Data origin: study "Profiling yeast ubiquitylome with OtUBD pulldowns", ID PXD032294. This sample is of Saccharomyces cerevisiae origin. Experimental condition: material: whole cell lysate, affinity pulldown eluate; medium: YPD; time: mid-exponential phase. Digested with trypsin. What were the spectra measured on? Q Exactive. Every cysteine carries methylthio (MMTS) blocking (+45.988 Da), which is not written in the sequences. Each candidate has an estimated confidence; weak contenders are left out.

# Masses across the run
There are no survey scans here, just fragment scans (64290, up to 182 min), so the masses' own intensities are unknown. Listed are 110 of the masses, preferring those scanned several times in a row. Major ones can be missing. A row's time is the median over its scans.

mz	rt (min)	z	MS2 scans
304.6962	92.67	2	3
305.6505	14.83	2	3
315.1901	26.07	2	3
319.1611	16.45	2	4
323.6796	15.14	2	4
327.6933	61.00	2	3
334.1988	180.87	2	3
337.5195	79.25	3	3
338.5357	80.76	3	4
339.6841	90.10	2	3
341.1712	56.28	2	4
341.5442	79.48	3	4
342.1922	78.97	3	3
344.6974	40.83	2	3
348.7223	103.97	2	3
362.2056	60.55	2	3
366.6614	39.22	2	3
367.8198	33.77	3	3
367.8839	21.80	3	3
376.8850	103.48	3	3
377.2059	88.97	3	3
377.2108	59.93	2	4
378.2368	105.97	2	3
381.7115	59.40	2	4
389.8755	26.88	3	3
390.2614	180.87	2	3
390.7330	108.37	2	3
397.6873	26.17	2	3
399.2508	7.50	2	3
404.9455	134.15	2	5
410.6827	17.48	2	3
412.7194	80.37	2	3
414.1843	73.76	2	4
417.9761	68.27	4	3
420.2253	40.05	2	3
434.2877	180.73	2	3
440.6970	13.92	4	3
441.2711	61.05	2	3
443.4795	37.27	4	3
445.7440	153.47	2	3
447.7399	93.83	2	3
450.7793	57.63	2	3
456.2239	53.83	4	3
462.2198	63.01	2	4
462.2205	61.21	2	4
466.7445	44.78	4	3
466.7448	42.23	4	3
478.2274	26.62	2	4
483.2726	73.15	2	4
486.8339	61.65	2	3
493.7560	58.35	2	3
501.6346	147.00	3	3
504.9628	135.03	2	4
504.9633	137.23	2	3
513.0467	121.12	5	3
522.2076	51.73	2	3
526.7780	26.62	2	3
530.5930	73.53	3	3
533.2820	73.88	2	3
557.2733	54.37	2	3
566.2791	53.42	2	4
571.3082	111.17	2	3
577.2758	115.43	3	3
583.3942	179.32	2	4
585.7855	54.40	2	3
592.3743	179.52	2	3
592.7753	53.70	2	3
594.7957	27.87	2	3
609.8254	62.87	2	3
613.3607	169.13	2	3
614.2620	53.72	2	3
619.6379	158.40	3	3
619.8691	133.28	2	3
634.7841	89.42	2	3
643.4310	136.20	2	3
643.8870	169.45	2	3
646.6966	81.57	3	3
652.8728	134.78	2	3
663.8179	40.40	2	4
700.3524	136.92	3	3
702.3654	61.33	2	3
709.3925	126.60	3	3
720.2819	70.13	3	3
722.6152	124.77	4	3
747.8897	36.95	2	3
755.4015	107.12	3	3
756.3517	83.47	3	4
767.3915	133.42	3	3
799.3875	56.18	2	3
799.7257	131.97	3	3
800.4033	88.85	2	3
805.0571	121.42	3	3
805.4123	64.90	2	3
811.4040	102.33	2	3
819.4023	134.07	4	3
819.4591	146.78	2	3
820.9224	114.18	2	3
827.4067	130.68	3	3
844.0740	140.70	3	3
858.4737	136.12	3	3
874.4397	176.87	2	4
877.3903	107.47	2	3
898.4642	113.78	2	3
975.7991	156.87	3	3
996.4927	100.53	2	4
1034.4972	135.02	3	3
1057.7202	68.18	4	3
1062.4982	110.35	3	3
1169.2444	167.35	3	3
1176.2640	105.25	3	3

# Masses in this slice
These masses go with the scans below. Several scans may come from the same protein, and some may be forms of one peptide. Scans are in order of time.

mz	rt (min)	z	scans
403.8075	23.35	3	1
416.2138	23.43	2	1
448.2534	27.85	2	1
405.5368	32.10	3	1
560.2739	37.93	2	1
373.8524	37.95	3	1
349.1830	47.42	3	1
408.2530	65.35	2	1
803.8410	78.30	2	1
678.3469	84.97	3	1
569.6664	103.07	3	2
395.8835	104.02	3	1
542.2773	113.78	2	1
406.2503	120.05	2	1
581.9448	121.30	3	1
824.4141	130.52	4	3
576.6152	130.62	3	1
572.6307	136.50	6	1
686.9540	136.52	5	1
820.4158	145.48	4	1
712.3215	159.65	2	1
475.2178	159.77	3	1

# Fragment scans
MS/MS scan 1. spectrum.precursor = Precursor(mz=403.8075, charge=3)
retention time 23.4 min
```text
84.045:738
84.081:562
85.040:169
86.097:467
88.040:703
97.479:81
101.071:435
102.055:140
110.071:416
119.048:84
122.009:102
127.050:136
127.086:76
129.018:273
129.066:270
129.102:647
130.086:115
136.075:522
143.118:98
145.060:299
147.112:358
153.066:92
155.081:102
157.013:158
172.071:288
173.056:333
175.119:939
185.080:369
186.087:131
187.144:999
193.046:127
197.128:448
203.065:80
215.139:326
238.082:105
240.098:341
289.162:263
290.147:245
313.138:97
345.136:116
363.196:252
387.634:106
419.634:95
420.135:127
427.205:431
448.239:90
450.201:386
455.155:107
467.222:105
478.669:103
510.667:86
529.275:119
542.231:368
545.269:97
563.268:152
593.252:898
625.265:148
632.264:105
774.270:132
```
Ions assigned:
| m/z | ion |
|---|---|
| 84.045 | Imm-Q-NH3 |
| 88.040 | a1 |
| 101.071 | Imm-Q |
| 110.071 | Imm-H |
| 145.060 | a2 |
| 173.056 | b2 |
| 175.119 | y1 |
| 290.147 | y2 |
| 313.138 | y5-CH4SO++ |
| 345.136 | y5++ |
| 387.634 | y6-CH4SO++ |
| 419.634 | y6++ |
| 427.205 | y3 |
| 455.155 | y7++ |
| 510.667 | y8-NH3++ |
| 542.231 | y4 |
| 625.265 | y5-CH4SO |
| 774.270 | y6-CH4SO |
Best hit: DGQACM[Oxidation]DHDR - 0.99

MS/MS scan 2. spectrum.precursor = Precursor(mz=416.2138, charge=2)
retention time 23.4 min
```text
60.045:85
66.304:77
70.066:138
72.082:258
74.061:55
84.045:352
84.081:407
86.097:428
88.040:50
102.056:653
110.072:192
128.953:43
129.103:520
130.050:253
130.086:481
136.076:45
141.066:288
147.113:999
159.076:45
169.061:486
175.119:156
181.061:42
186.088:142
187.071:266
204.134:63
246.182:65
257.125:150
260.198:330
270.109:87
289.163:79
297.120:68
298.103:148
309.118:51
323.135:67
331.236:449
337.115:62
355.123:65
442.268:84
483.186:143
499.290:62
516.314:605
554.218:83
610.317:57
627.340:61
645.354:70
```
Ions assigned:
| m/z | ion |
|---|---|
| 84.045 | Imm-E-H2O |
| 84.081 | Imm-K-NH3 |
| 86.097 | Imm-L/I |
| 102.056 | a1 |
| 129.103 | y1-H2O |
| 130.086 | y1-NH3 |
| 147.113 | y1 |
| 159.076 | a2 |
| 169.061 | b2-H2O |
| 186.088 | GQ internal |
| 187.071 | b2 |
| 257.125 | GQA internal |
| 260.198 | y2 |
| 298.103 | b3-H2O |
| 331.236 | y3 |
| 355.123 | b4-H2O |
| 442.268 | y4-NH3 |
| 483.186 | b5-H2O |
| 499.290 | y5-NH3 |
| 516.314 | y5 |
| 554.218 | b6-H2O |
| 627.340 | y6-H2O |
| 645.354 | y6 |
Best hit: EGEGQALK - 0.99

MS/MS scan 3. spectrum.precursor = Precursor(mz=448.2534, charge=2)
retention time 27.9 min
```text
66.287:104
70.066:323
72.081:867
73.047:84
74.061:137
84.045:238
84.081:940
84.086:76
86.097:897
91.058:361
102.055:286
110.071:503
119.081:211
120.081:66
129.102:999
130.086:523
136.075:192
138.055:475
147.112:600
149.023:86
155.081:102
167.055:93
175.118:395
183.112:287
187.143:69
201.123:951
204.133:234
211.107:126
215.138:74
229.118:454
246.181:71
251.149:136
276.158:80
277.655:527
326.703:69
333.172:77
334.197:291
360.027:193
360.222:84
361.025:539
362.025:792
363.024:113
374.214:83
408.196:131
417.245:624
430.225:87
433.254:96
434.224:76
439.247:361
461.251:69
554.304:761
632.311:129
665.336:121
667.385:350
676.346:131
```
Ions assigned:
| m/z | ion |
|---|---|
| 72.081 | Imm-V |
| 84.045 | Imm-E-H2O |
| 84.081 | Imm-K-NH3 |
| 86.097 | Imm-L/I |
| 102.055 | a1 |
| 110.071 | Imm-H |
| 129.102 | y1-H2O |
| 130.086 | y1-NH3 |
| 147.112 | y1 |
| 201.123 | a2 |
| 211.107 | b2-H2O |
| 229.118 | b2 |
| 246.181 | y2 |
| 251.149 | LH internal |
| 277.655 | y5++ |
| 334.197 | y6++ |
| 360.222 | y3 |
| 408.196 | HGNV internal |
| 417.245 | y4 |
| 439.247 | parent-H2O++ |
| 461.251 | b4-H2O |
| 554.304 | y5 |
| 632.311 | b6-H2O |
| 667.385 | y6 |
Best hit: EVLHGNVK - 0.99

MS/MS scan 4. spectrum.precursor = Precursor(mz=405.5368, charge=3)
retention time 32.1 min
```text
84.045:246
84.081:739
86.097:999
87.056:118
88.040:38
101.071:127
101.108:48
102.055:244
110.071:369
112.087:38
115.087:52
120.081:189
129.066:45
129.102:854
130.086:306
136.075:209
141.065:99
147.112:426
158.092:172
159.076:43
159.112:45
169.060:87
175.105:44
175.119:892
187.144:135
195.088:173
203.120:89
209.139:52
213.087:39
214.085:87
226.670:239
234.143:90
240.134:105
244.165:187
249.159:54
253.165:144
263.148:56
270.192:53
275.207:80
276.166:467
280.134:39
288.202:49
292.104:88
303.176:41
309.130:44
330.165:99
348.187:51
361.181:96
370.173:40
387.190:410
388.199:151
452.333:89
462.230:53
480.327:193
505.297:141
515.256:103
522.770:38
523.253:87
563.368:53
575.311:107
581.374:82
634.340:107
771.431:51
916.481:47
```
Ions assigned:
| m/z | ion |
|---|---|
| 84.081 | Imm-K-NH3 |
| 86.097 | Imm-L/I |
| 87.056 | Imm-N |
| 101.108 | Imm-K |
| 110.071 | Imm-H |
| 129.102 | y1-H2O |
| 130.086 | y1-NH3 |
| 147.112 | y1 |
| 158.092 | a2 |
| 169.060 | b2-NH3 |
| 234.143 | y2 |
| 309.130 | NGH internal |
| 348.187 | y3 |
| 462.230 | y4 |
| 515.256 | y9++ |
| 575.311 | y5 |
| 771.431 | y7-CH4SO |
Best hit: ANGHLM[Oxidation]LNNSK - 0.99

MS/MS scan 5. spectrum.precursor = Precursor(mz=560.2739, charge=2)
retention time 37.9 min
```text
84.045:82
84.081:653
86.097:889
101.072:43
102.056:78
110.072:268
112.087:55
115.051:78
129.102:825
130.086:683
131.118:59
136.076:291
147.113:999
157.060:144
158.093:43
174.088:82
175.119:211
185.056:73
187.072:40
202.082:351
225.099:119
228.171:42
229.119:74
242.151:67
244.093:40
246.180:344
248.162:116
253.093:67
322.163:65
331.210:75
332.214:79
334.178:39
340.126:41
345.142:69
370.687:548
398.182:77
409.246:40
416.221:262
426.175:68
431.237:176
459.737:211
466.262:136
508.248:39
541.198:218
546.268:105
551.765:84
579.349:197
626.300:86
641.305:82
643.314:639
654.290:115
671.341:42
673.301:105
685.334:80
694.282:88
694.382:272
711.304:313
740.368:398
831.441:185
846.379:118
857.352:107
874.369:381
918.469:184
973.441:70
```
Ions assigned:
| m/z | ion |
|---|---|
| 84.081 | Imm-K-NH3 |
| 86.097 | Imm-L/I |
| 110.072 | Imm-H |
| 129.102 | y1-H2O |
| 130.086 | y1-NH3 |
| 136.076 | Imm-Y |
| 147.113 | y1 |
| 174.088 | a2 |
| 185.056 | b2-NH3 |
| 202.082 | b2 |
| 225.099 | SH internal |
| 228.171 | y2-H2O |
| 229.119 | DL internal |
| 246.180 | y2 |
| 253.093 | HD internal |
| 334.178 | LGY internal |
| 340.126 | SHD internal |
| 409.246 | y3 |
| 416.221 | y7++ |
| 426.175 | b4 |
| 459.737 | y8++ |
| 466.262 | y4 |
| 508.248 | y9-NH3++ |
| 541.198 | b5 |
| 551.765 | parent-NH3++ |
| 579.349 | y5 |
| 654.290 | b6 |
| 694.282 | b7-NH3 |
| 694.382 | y6 |
| 711.304 | b7 |
| 831.441 | y7 |
| 846.379 | a8 |
| 857.352 | b8-NH3 |
| 874.369 | b8 |
| 918.469 | y8 |
| 973.441 | b9 |
Best hit: SNSHDLGYVK - 0.99

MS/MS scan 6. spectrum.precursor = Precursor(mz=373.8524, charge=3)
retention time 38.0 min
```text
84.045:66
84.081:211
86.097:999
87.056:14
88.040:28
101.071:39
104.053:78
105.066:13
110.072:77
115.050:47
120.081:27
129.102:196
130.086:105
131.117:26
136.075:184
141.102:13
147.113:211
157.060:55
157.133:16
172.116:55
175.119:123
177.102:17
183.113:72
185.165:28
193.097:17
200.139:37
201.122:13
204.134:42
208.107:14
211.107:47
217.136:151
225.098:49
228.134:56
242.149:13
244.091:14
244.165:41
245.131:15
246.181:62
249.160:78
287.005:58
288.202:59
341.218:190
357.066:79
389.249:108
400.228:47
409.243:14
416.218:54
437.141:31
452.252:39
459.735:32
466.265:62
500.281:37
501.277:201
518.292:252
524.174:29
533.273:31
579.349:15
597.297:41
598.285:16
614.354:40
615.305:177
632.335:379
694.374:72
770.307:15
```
The same neutral mass as scan 5, in a different charge state and at about the same time. Recurring here: scan 5's y1, y2, y3, y4, y5, y6, y7++ and y8++.
Ions assigned:
| m/z | ion |
|---|---|
| 84.081 | Imm-K-NH3 |
| 86.097 | Imm-L/I |
| 87.056 | Imm-N |
| 88.040 | Imm-D |
| 110.072 | Imm-H |
| 129.102 | y1-H2O |
| 130.086 | y1-NH3 |
| 136.075 | Imm-Y |
| 147.113 | y1 |
| 246.181 | y2 |
| 409.243 | y3 |
| 416.218 | y7++ |
| 459.735 | y8++ |
| 466.265 | y4 |
| 524.174 | b5-NH3 |
| 579.349 | y5 |
| 694.374 | y6 |
Best hit: SNSHDLGYVK - 0.99

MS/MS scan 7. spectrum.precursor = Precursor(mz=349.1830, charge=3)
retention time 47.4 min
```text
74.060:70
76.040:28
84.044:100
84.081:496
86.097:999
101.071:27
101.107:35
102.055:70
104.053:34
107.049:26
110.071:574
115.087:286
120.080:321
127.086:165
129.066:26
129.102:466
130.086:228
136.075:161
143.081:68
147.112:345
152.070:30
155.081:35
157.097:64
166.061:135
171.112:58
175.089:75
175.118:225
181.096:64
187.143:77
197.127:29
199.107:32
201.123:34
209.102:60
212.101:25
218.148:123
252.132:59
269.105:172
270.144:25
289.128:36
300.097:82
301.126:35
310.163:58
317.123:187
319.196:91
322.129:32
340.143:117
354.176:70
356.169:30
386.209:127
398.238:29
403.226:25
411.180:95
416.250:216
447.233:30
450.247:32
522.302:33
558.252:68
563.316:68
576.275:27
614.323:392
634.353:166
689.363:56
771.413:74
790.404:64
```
Ions assigned:
| m/z | ion |
|---|---|
| 74.060 | y1++ |
| 84.081 | Imm-K-NH3 |
| 101.107 | Imm-K |
| 104.053 | Imm-M |
| 110.071 | Imm-H |
| 115.087 | a2 |
| 120.080 | Imm-F |
| 129.102 | y1-H2O |
| 130.086 | y1-NH3 |
| 143.081 | b2 |
| 147.112 | y1 |
| 201.123 | y2-NH3 |
| 218.148 | y2 |
| 252.132 | PTA-H2O internal |
| 270.144 | PTA internal |
| 319.196 | y3 |
| 340.143 | AMH internal |
| 356.169 | HAF internal |
| 386.209 | y7++ |
| 398.238 | y4-H2O |
| 411.180 | b4 |
| 416.250 | y4 |
| 563.316 | y5 |
| 634.353 | y6 |
| 771.413 | y7 |
Best hit: AAMHAFPTAK at M+1 - 0.99

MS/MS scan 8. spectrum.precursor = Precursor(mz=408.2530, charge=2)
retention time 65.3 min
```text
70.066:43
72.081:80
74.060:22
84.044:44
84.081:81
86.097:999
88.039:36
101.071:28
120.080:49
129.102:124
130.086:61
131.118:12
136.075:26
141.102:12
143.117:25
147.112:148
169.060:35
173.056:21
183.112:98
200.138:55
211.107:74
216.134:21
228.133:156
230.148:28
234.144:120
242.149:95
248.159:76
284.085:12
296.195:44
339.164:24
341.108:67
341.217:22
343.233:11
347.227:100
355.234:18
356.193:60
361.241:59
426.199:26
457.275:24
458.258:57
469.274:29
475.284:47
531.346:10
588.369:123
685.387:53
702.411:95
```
Ions assigned:
| m/z | ion |
|---|---|
| 84.044 | Imm-Q-NH3 |
| 84.081 | Imm-K-NH3 |
| 86.097 | Imm-L/I |
| 101.071 | Imm-Q |
| 129.102 | y1-H2O |
| 130.086 | y1-NH3 |
| 147.112 | y1 |
| 200.138 | a2 |
| 211.107 | b2-NH3 |
| 216.134 | y2-H2O |
| 228.133 | b2 |
| 234.144 | y2 |
| 242.149 | IQ internal |
| 341.217 | b3 |
| 347.227 | y3 |
| 355.234 | IQI internal |
| 356.193 | NIQ internal |
| 457.275 | y4-H2O |
| 458.258 | y4-NH3 |
| 469.274 | b4 |
| 475.284 | y4 |
| 588.369 | y5 |
| 685.387 | y6-NH3 |
| 702.411 | y6 |
Best hit: LNIQISK - 0.99

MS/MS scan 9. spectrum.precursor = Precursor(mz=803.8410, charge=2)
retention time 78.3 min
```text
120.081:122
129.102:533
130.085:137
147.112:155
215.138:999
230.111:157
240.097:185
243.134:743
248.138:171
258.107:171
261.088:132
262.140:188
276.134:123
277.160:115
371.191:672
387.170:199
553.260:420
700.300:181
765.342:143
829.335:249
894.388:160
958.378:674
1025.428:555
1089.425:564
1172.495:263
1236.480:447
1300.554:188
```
Ions assigned:
| m/z | ion |
|---|---|
| 120.081 | Imm-F |
| 129.102 | y1-H2O |
| 130.085 | y1-NH3 |
| 147.112 | y1 |
| 215.138 | a2 |
| 230.111 | EQ-CO internal |
| 240.097 | EQ-H2O internal |
| 243.134 | b2 |
| 248.138 | QF-CO internal |
| 258.107 | EQ internal |
| 261.088 | ME internal |
| 262.140 | y2 |
| 276.134 | QF internal |
| 371.191 | b3 |
| 553.260 | y4 |
| 700.300 | y5 |
| 765.342 | y6-CH4SO |
| 829.335 | y6 |
| 894.388 | y7-CH4SO |
| 958.378 | y7 |
| 1025.428 | y8-CH4SO |
| 1089.425 | y8 |
| 1172.495 | y9-CH4SO |
| 1236.480 | y9 |
| 1300.554 | y10-CH4SO |
Best hit: IEQFMEEM[Oxidation]YQDK - 0.99

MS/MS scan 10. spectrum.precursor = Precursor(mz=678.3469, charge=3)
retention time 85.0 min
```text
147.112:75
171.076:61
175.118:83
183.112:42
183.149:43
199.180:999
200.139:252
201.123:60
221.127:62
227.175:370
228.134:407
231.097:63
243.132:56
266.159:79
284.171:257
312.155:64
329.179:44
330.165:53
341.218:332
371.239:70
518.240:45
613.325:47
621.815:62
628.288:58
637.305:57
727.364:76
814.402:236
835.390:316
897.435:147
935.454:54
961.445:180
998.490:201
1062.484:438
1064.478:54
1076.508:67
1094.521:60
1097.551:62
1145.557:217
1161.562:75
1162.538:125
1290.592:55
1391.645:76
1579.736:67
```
Ions assigned:
| m/z | ion |
|---|---|
| 147.112 | y1 |
| 183.112 | VT-H2O internal |
| 199.180 | a2 |
| 200.139 | IN-CO internal |
| 201.123 | VT internal |
| 227.175 | b2 |
| 228.134 | IN internal |
| 231.097 | TE internal |
| 266.159 | y2-H2O |
| 284.171 | y2 |
| 312.155 | TEV-H2O internal |
| 329.179 | NLT internal |
| 330.165 | TEV internal |
| 341.218 | b3 |
| 613.325 | y5 |
| 727.364 | y6 |
| 814.402 | y7 |
| 897.435 | y8-CH4SO |
| 935.454 | b17-NH3++ |
| 961.445 | y8 |
| 998.490 | y9-CH4SO |
| 1062.484 | y9 |
| 1097.551 | y10-CH4SO |
| 1161.562 | y10 |
| 1290.592 | y11 |
| 1391.645 | y12 |
| 1579.736 | y14 |
Best hit: IINLTSTEVTM[Oxidation]SNDTIHK - 0.99

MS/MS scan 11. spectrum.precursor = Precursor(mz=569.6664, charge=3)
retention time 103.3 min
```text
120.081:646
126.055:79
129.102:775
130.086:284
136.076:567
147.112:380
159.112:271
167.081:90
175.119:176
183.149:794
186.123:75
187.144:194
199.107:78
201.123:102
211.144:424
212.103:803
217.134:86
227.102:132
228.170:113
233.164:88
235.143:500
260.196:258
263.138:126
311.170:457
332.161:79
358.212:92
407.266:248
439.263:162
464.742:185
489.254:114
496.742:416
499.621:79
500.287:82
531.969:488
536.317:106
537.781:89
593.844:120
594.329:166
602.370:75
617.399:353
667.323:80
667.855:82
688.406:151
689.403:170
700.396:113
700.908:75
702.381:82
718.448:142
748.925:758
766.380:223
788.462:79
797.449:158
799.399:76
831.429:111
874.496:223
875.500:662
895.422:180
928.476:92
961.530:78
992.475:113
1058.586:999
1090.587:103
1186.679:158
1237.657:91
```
Ions assigned:
| m/z | ion |
|---|---|
| 120.081 | Imm-F |
| 129.102 | y1-H2O |
| 130.086 | y1-NH3 |
| 147.112 | y1 |
| 183.149 | a2 |
| 199.107 | TP internal |
| 211.144 | b2 |
| 212.103 | PN internal |
| 228.170 | VK internal |
| 260.196 | y2 |
| 311.170 | PNV internal |
| 358.212 | PIF internal |
| 407.266 | y3 |
| 439.263 | PNVK internal |
| 499.621 | y13+++ |
| 531.969 | y14+++ |
| 536.317 | PPNVK internal |
| 593.844 | y10++ |
| 594.329 | b11++ |
| 617.399 | y5 |
| 700.396 | y12++ |
| 718.448 | y6 |
| 748.925 | y13++ |
| 797.449 | y14++ |
| 961.530 | y8 |
| 1058.586 | y9 |
| 1090.587 | b10 |
| 1186.679 | y10 |
Best hit: LPPNVKPNETPIFLK - 0.99

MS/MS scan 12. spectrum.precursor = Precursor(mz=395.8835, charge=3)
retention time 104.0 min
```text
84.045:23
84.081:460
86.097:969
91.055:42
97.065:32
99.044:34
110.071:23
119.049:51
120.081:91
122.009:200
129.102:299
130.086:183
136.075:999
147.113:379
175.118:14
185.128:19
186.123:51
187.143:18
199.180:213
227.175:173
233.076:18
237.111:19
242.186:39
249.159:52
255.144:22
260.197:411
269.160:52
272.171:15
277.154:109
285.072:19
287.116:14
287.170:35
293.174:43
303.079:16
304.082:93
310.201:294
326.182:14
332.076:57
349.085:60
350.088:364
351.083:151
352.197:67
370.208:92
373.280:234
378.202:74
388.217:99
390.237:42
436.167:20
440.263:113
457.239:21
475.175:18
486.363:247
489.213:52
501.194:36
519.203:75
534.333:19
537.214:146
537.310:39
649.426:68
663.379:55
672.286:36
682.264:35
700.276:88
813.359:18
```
Ions assigned:
| m/z | ion |
|---|---|
| 84.081 | Imm-K-NH3 |
| 86.097 | Imm-L/I |
| 129.102 | y1-H2O |
| 130.086 | y1-NH3 |
| 136.075 | Imm-Y |
| 147.113 | y1 |
| 186.123 | b2 |
| 187.143 | y3++ |
| 199.180 | LI-CO internal |
| 227.175 | LI internal |
| 242.186 | y2-H2O |
| 249.159 | YL-CO internal |
| 260.197 | y2 |
| 269.160 | b3-H2O |
| 277.154 | YL internal |
| 287.170 | b3 |
| 370.208 | b4-H2O |
| 373.280 | y3 |
| 388.217 | b4 |
| 390.237 | YLI internal |
| 486.363 | y4 |
| 519.203 | b5-H2O |
| 537.214 | b5 |
| 649.426 | y5 |
| 672.286 | a6 |
| 682.264 | b6-H2O |
| 700.276 | b6 |
| 813.359 | b7 |
Best hit: KGTTCYLILK - 0.99

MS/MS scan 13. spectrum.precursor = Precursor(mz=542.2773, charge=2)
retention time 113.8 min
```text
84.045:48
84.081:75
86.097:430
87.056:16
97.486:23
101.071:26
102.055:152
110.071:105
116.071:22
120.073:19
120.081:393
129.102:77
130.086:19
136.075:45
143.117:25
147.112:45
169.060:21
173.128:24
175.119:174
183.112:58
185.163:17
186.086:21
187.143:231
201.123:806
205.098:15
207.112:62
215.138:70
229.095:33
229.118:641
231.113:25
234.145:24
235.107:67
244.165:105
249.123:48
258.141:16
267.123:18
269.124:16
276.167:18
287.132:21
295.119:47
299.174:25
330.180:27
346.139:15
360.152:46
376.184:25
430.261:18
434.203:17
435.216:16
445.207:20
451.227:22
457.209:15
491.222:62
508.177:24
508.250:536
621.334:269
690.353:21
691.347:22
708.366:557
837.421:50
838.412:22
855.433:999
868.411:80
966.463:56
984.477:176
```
Ions assigned:
| m/z | ion |
|---|---|
| 84.045 | Imm-E-H2O |
| 86.097 | Imm-L/I |
| 102.055 | Imm-E |
| 120.081 | Imm-F |
| 175.119 | y1 |
| 201.123 | a2 |
| 205.098 | GF internal |
| 207.112 | FS-CO internal |
| 229.118 | b2 |
| 235.107 | FS internal |
| 287.132 | y2-NH3 |
| 376.184 | b3 |
| 434.203 | y3-NH3 |
| 445.207 | b4-H2O |
| 451.227 | y3 |
| 491.222 | y4-NH3 |
| 508.250 | y4 |
| 621.334 | y5 |
| 690.353 | y6-H2O |
| 708.366 | y6 |
| 837.421 | y7-H2O |
| 838.412 | y7-NH3 |
| 855.433 | y7 |
| 966.463 | y8-H2O |
| 984.477 | y8 |
Best hit: VEFSIGFER - 0.99

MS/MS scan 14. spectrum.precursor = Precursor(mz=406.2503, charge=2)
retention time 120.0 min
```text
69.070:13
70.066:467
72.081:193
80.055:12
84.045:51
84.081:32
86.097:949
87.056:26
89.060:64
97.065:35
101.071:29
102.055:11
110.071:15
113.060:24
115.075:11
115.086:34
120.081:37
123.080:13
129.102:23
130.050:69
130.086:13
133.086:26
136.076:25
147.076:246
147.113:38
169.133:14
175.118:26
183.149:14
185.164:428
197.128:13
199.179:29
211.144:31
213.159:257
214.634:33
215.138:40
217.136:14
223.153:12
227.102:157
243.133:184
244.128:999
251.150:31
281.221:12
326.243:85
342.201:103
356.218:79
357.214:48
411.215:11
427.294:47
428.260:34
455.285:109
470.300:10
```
Ions assigned:
| m/z | ion |
|---|---|
| 70.066 | Imm-P |
| 72.081 | Imm-V |
| 84.045 | Imm-E-H2O |
| 86.097 | Imm-L/I |
| 101.071 | Imm-Q |
| 102.055 | Imm-E |
| 130.050 | y1-NH3 |
| 147.076 | y1 |
| 183.149 | IP-CO internal |
| 185.164 | a2 |
| 211.144 | IP internal |
| 213.159 | b2 |
| 215.138 | LE-CO internal |
| 227.102 | y2-NH3 |
| 243.133 | LE internal |
| 244.128 | y2 |
| 326.243 | b3 |
| 342.201 | VLE internal |
| 356.218 | LEI internal |
| 357.214 | y3 |
| 427.294 | a4 |
| 455.285 | b4 |
Best hit: LVLEIPQ - 0.98

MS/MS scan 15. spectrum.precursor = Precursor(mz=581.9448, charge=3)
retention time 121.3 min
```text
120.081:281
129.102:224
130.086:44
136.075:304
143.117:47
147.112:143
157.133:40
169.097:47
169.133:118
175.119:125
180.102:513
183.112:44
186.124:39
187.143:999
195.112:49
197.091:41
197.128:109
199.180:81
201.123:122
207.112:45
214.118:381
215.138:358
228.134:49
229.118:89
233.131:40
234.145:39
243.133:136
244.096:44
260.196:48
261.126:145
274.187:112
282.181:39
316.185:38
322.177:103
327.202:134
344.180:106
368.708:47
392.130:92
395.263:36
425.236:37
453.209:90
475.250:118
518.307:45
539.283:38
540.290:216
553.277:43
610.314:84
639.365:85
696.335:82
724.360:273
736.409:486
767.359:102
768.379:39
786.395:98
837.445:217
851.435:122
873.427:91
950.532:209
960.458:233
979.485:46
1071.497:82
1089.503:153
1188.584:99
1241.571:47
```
Ions assigned:
| m/z | ion |
|---|---|
| 175.119 | y1 |
| 197.128 | b2-CH4SO |
| 233.131 | a2 |
| 261.126 | b2 |
| 274.187 | y2 |
| 368.708 | y6++ |
| 540.290 | y4 |
| 736.409 | y6 |
| 851.435 | y7 |
| 979.485 | y8 |
| 1241.571 | y10 |
Best hit: IM[Oxidation]LECLQDPVHEVR - 0.99
Further peaks fit a co-eluting peptide: VNLLNAFASSK [z=2] - y1 147.112, b2 214.118, y2 234.145, b3 327.202, y5 539.283, y6 610.314, y7 724.360, y8 837.445, y9 950.532

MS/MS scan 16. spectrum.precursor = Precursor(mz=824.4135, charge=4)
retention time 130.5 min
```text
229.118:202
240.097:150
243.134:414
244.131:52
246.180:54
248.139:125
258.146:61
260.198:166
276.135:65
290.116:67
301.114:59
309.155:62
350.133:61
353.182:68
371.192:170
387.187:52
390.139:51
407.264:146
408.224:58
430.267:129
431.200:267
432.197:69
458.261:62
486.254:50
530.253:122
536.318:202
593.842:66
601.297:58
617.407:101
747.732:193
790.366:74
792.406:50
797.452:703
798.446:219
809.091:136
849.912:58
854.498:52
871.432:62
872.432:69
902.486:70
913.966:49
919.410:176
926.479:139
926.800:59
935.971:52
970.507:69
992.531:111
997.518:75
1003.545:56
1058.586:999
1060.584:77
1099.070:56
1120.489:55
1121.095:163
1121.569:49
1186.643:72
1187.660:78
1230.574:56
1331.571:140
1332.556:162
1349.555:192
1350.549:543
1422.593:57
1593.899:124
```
Against scan 11, this peptide measures about 1587.65 Da heavier. Shared peaks include that scan's y2, y3, y5, y9, y10++ and y14++.
Ions assigned:
| m/z | ion |
|---|---|
| 243.134 | b2 |
| 260.198 | y2 |
| 309.155 | PPN internal |
| 353.182 | b3-H2O |
| 371.192 | b3 |
| 407.264 | y3 |
| 408.224 | PPNV internal |
| 536.318 | PPNVK internal |
| 593.842 | y10++ |
| 601.297 | b5-CH4SO |
| 617.407 | y5 |
| 797.452 | y14++ |
| 1058.586 | y9 |
| 1186.643 | y20++ |
| 1593.899 | y14 |
Best hit: IEQFM[Oxidation]EEMYQDKLPPNVKPNETPIFLK - 0.60; else IEQFMEEM[Oxidation]YQDKLPPNVKPNETPIFLK - 0.25
Positional isomers that this scan does not fully resolve.

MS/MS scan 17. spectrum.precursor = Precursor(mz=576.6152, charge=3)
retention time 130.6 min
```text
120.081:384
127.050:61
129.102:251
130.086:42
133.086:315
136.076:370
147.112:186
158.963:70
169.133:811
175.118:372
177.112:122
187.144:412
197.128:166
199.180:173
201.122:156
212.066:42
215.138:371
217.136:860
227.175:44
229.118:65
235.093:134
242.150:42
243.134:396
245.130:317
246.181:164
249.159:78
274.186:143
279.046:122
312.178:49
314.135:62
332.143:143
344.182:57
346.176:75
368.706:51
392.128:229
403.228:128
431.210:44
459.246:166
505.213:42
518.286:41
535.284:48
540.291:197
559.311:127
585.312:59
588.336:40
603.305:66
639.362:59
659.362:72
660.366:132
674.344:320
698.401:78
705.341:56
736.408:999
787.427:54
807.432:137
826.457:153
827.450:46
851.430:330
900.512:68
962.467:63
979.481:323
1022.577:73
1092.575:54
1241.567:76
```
Against scan 15, the neutral mass is about 15.99 Da lighter. Shared peaks include that scan's y1, y2, y4, y6, y6++, y7, y8 and y10. Moved by the same mass: that scan's b2 to 245.130.
Ions assigned:
| m/z | ion |
|---|---|
| 175.118 | y1 |
| 217.136 | a2 |
| 245.130 | b2 |
| 274.186 | y2 |
| 368.706 | y6++ |
| 392.128 | LEC internal |
| 403.228 | y3 |
| 505.213 | LECL internal |
| 540.291 | y4 |
| 639.362 | y5 |
| 736.408 | y6 |
| 851.430 | y7 |
| 962.467 | y8-NH3 |
| 979.481 | y8 |
| 1092.575 | y9 |
| 1241.567 | y10 |
Best hit: IMLECLQDPVHEVR - 0.99

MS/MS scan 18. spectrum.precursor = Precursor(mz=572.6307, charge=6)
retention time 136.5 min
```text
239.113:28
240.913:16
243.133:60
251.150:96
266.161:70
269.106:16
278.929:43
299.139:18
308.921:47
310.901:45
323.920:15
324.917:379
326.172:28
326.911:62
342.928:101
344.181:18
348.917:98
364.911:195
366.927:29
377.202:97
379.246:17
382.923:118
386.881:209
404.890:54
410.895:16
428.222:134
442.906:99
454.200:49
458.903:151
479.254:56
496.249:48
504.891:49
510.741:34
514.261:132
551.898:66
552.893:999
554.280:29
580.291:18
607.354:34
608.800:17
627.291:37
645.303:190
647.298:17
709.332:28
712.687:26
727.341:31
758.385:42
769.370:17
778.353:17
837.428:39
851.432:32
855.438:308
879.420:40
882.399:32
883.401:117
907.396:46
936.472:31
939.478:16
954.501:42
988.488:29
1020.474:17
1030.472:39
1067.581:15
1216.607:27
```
Ions assigned:
| m/z | ion |
|---|---|
| 377.202 | y3 |
| 379.246 | LHK internal |
| 428.222 | y7++ |
| 496.249 | y4-H2O |
| 514.261 | y4 |
| 580.291 | b9++ |
| 607.354 | b5 |
| 608.800 | b10++ |
| 627.291 | y5-H2O |
| 645.303 | y5 |
| 709.332 | PIMHTE internal |
| 758.385 | y6 |
| 778.353 | PEWIDH internal |
| 837.428 | y7-H2O |
| 855.438 | y7 |
| 954.501 | y8 |
| 1067.581 | y9 |
| 1216.607 | b10 |
Best hit: DLLHKPEYYGIKPEWIDHEIVPIMHTEK - 0.90

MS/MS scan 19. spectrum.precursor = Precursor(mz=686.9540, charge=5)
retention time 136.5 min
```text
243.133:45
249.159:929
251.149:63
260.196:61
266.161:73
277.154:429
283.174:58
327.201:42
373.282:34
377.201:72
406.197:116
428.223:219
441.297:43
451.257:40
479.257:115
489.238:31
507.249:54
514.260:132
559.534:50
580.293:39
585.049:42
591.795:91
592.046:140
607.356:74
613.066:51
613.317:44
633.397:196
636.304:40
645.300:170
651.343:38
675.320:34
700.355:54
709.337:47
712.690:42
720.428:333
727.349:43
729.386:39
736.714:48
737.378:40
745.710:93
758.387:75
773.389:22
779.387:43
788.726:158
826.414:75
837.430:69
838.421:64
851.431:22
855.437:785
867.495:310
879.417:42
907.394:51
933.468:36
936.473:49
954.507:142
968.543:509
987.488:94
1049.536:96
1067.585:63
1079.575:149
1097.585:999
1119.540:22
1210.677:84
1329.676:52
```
The same neutral mass as scan 18, at another charge and at about the same time. Recurring here: scan 18's y3, y4, y5, y6, y7, y7++, y8 and y9.
Ions assigned:
| m/z | ion |
|---|---|
| 377.201 | y3 |
| 406.197 | b10+++ |
| 428.223 | y7++ |
| 479.257 | b4 |
| 514.260 | y4 |
| 580.293 | b9++ |
| 607.356 | b5 |
| 645.300 | y5 |
| 729.386 | b12++ |
| 745.710 | b18+++ |
| 758.387 | y6 |
| 788.726 | b19+++ |
| 826.414 | b20+++ |
| 837.430 | y7-H2O |
| 838.421 | y7-NH3 |
| 855.437 | y7 |
| 954.507 | y8 |
| 987.488 | y16++ |
| 1049.536 | b17++ |
| 1067.585 | y9 |
| 1329.676 | b11 |
Best hit: DLLHKPEYYGIKPEWIDHEIVPIMHTEK - 0.99
Further peaks fit a co-eluting peptide: YLETFSPYLLK [z=2] - y2 260.196, b2 277.154, y3 373.282, y5 633.397, y6 720.428, y7 867.495, y8 968.543, y9 1097.585

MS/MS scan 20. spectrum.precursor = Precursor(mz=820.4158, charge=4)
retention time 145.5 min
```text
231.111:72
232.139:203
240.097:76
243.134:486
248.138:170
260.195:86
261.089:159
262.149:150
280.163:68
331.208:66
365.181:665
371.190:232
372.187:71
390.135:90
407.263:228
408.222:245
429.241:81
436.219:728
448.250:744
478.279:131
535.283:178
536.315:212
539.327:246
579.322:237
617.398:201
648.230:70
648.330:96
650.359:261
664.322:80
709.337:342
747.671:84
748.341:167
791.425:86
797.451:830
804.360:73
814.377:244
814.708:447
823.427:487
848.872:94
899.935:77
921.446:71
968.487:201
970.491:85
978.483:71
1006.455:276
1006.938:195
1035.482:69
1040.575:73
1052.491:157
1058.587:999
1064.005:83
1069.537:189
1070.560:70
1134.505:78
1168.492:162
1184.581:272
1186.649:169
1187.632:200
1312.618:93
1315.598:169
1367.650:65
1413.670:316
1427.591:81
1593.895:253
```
Compared with scan 11, the neutral mass is about 1571.66 Da heavier. Shared peaks include scan 11's y2, y3, y5, y9 and y14++.
Ions assigned:
| m/z | ion |
|---|---|
| 243.134 | b2 |
| 260.195 | y2 |
| 371.190 | b3 |
| 372.187 | QDK internal |
| 390.135 | MEE internal |
| 407.263 | y3 |
| 408.222 | PPNV internal |
| 536.315 | PPNVK internal |
| 617.398 | y5 |
| 650.359 | PNVKPN internal |
| 791.425 | y20+++ |
| 797.451 | y14++ |
| 1040.575 | y9-H2O |
| 1058.587 | y9 |
| 1186.649 | y20++ |
| 1593.895 | y14 |
Best hit: IEQFMEEMYQDKLPPNVKPNETPIFLK - 0.90

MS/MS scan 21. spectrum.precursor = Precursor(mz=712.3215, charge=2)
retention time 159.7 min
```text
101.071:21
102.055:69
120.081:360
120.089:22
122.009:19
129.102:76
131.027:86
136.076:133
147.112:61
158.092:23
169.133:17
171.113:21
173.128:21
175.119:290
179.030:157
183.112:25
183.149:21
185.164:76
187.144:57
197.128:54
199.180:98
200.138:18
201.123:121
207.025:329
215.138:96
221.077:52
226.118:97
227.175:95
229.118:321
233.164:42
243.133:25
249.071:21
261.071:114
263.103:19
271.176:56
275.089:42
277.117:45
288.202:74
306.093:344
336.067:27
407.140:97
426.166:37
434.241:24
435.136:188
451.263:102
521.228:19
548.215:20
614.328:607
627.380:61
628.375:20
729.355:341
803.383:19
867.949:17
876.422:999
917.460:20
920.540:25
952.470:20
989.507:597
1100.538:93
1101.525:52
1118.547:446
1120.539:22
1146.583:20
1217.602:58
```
Ions assigned:
| m/z | ion |
|---|---|
| 102.055 | Imm-E |
| 120.081 | Imm-F |
| 136.076 | Imm-Y |
| 158.092 | y1-NH3 |
| 175.119 | y1 |
| 179.030 | a2 |
| 201.123 | VE-CO internal |
| 207.025 | b2 |
| 215.138 | EI-CO internal |
| 221.077 | CV-CO internal |
| 229.118 | VE internal |
| 243.133 | EI internal |
| 249.071 | CV internal |
| 263.103 | FD internal |
| 271.176 | y2-NH3 |
| 288.202 | y2 |
| 306.093 | b3 |
| 407.140 | a4 |
| 426.166 | FDY internal |
| 434.241 | y3-NH3 |
| 435.136 | b4 |
| 451.263 | y3 |
| 548.215 | b5 |
| 614.328 | y4 |
| 729.355 | y5 |
| 876.422 | y6 |
| 989.507 | y7 |
| 1100.538 | y8-H2O |
| 1101.525 | y8-NH3 |
| 1118.547 | y8 |
Best hit: GCVEIFDYYLR - 0.99

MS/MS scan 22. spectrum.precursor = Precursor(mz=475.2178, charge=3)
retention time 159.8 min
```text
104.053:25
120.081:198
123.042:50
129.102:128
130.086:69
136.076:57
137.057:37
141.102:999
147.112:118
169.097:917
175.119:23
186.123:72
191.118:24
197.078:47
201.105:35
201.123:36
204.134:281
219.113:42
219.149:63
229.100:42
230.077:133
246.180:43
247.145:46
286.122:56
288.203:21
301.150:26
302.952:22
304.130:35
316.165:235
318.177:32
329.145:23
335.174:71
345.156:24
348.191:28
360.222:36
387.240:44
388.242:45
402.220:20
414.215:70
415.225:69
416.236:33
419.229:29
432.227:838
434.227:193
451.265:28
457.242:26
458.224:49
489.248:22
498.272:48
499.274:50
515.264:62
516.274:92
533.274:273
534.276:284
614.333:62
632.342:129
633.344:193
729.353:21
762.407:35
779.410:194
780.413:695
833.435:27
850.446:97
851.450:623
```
The same neutral mass as scan 21, in a different charge state and at about the same time. Recurring here: scan 21's y1, y2, y3, y4 and y5.
Ions assigned:
| m/z | ion |
|---|---|
| 120.081 | Imm-F |
| 136.076 | Imm-Y |
| 175.119 | y1 |
| 288.203 | y2 |
| 451.265 | y3 |
| 614.333 | y4 |
| 729.353 | y5 |
Best hit: GCVEIFDYYLR - 0.90

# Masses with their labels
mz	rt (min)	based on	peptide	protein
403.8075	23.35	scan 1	DGQACM[Oxidation]DHDR	CDC60
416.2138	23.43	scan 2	EGEGQALK	CDC60
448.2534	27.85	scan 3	EVLHGNVK	ERG9
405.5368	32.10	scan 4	ANGHLM[Oxidation]LNNSK	CDC60
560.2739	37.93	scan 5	SNSHDLGYVK	KAP104
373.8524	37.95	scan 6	SNSHDLGYVK	KAP104
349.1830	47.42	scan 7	AAMHAFPTAK at M+1	MNN11
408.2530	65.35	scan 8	LNIQISK	ERG9
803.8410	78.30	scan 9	IEQFMEEM[Oxidation]YQDK	ERG9
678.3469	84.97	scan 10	IINLTSTEVTM[Oxidation]SNDTIHK	KAP104
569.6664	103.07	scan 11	LPPNVKPNETPIFLK	ERG9
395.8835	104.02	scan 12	KGTTCYLILK	ERG9
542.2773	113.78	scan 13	VEFSIGFER	CDC60
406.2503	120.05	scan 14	LVLEIPQ	ZTA1
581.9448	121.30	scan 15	IM[Oxidation]LECLQDPVHEVR	KAP104
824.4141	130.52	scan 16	IEQFM[Oxidation]EEMYQDKLPPNVKPNETPIFLK (site uncertain)	ERG9
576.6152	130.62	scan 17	IMLECLQDPVHEVR	KAP104
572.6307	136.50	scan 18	DLLHKPEYYGIKPEWIDHEIVPIMHTEK	CDC60
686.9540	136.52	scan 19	DLLHKPEYYGIKPEWIDHEIVPIMHTEK	CDC60
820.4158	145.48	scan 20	IEQFMEEMYQDKLPPNVKPNETPIFLK	ERG9
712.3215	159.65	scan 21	GCVEIFDYYLR	ERG9
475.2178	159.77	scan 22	GCVEIFDYYLR	ERG9

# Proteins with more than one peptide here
- Scans 1, 2, 4, 13, 18 and 19: 5 peptides of Leucine--tRNA ligase, cytoplasmic (CDC60, P26637). These scans cover residues 83-91, 258-267, 425-452, 719-729 and 924-931 of its 1090 residues.
- Scans 3, 8, 9, 11, 12, 16, 20, 21 and 22: 7 peptides of Squalene synthase ERG9 (ERG9, P29704). These scans cover residues 315-322, 325-334, 340-350 and 366-399 of its 444 residues.
- Scans 5, 6, 10, 15 and 17: 3 peptides of Importin subunit beta-2 (KAP104, P38217). These scans cover residues 96-105, 697-710 and 854-871 of its 918 residues.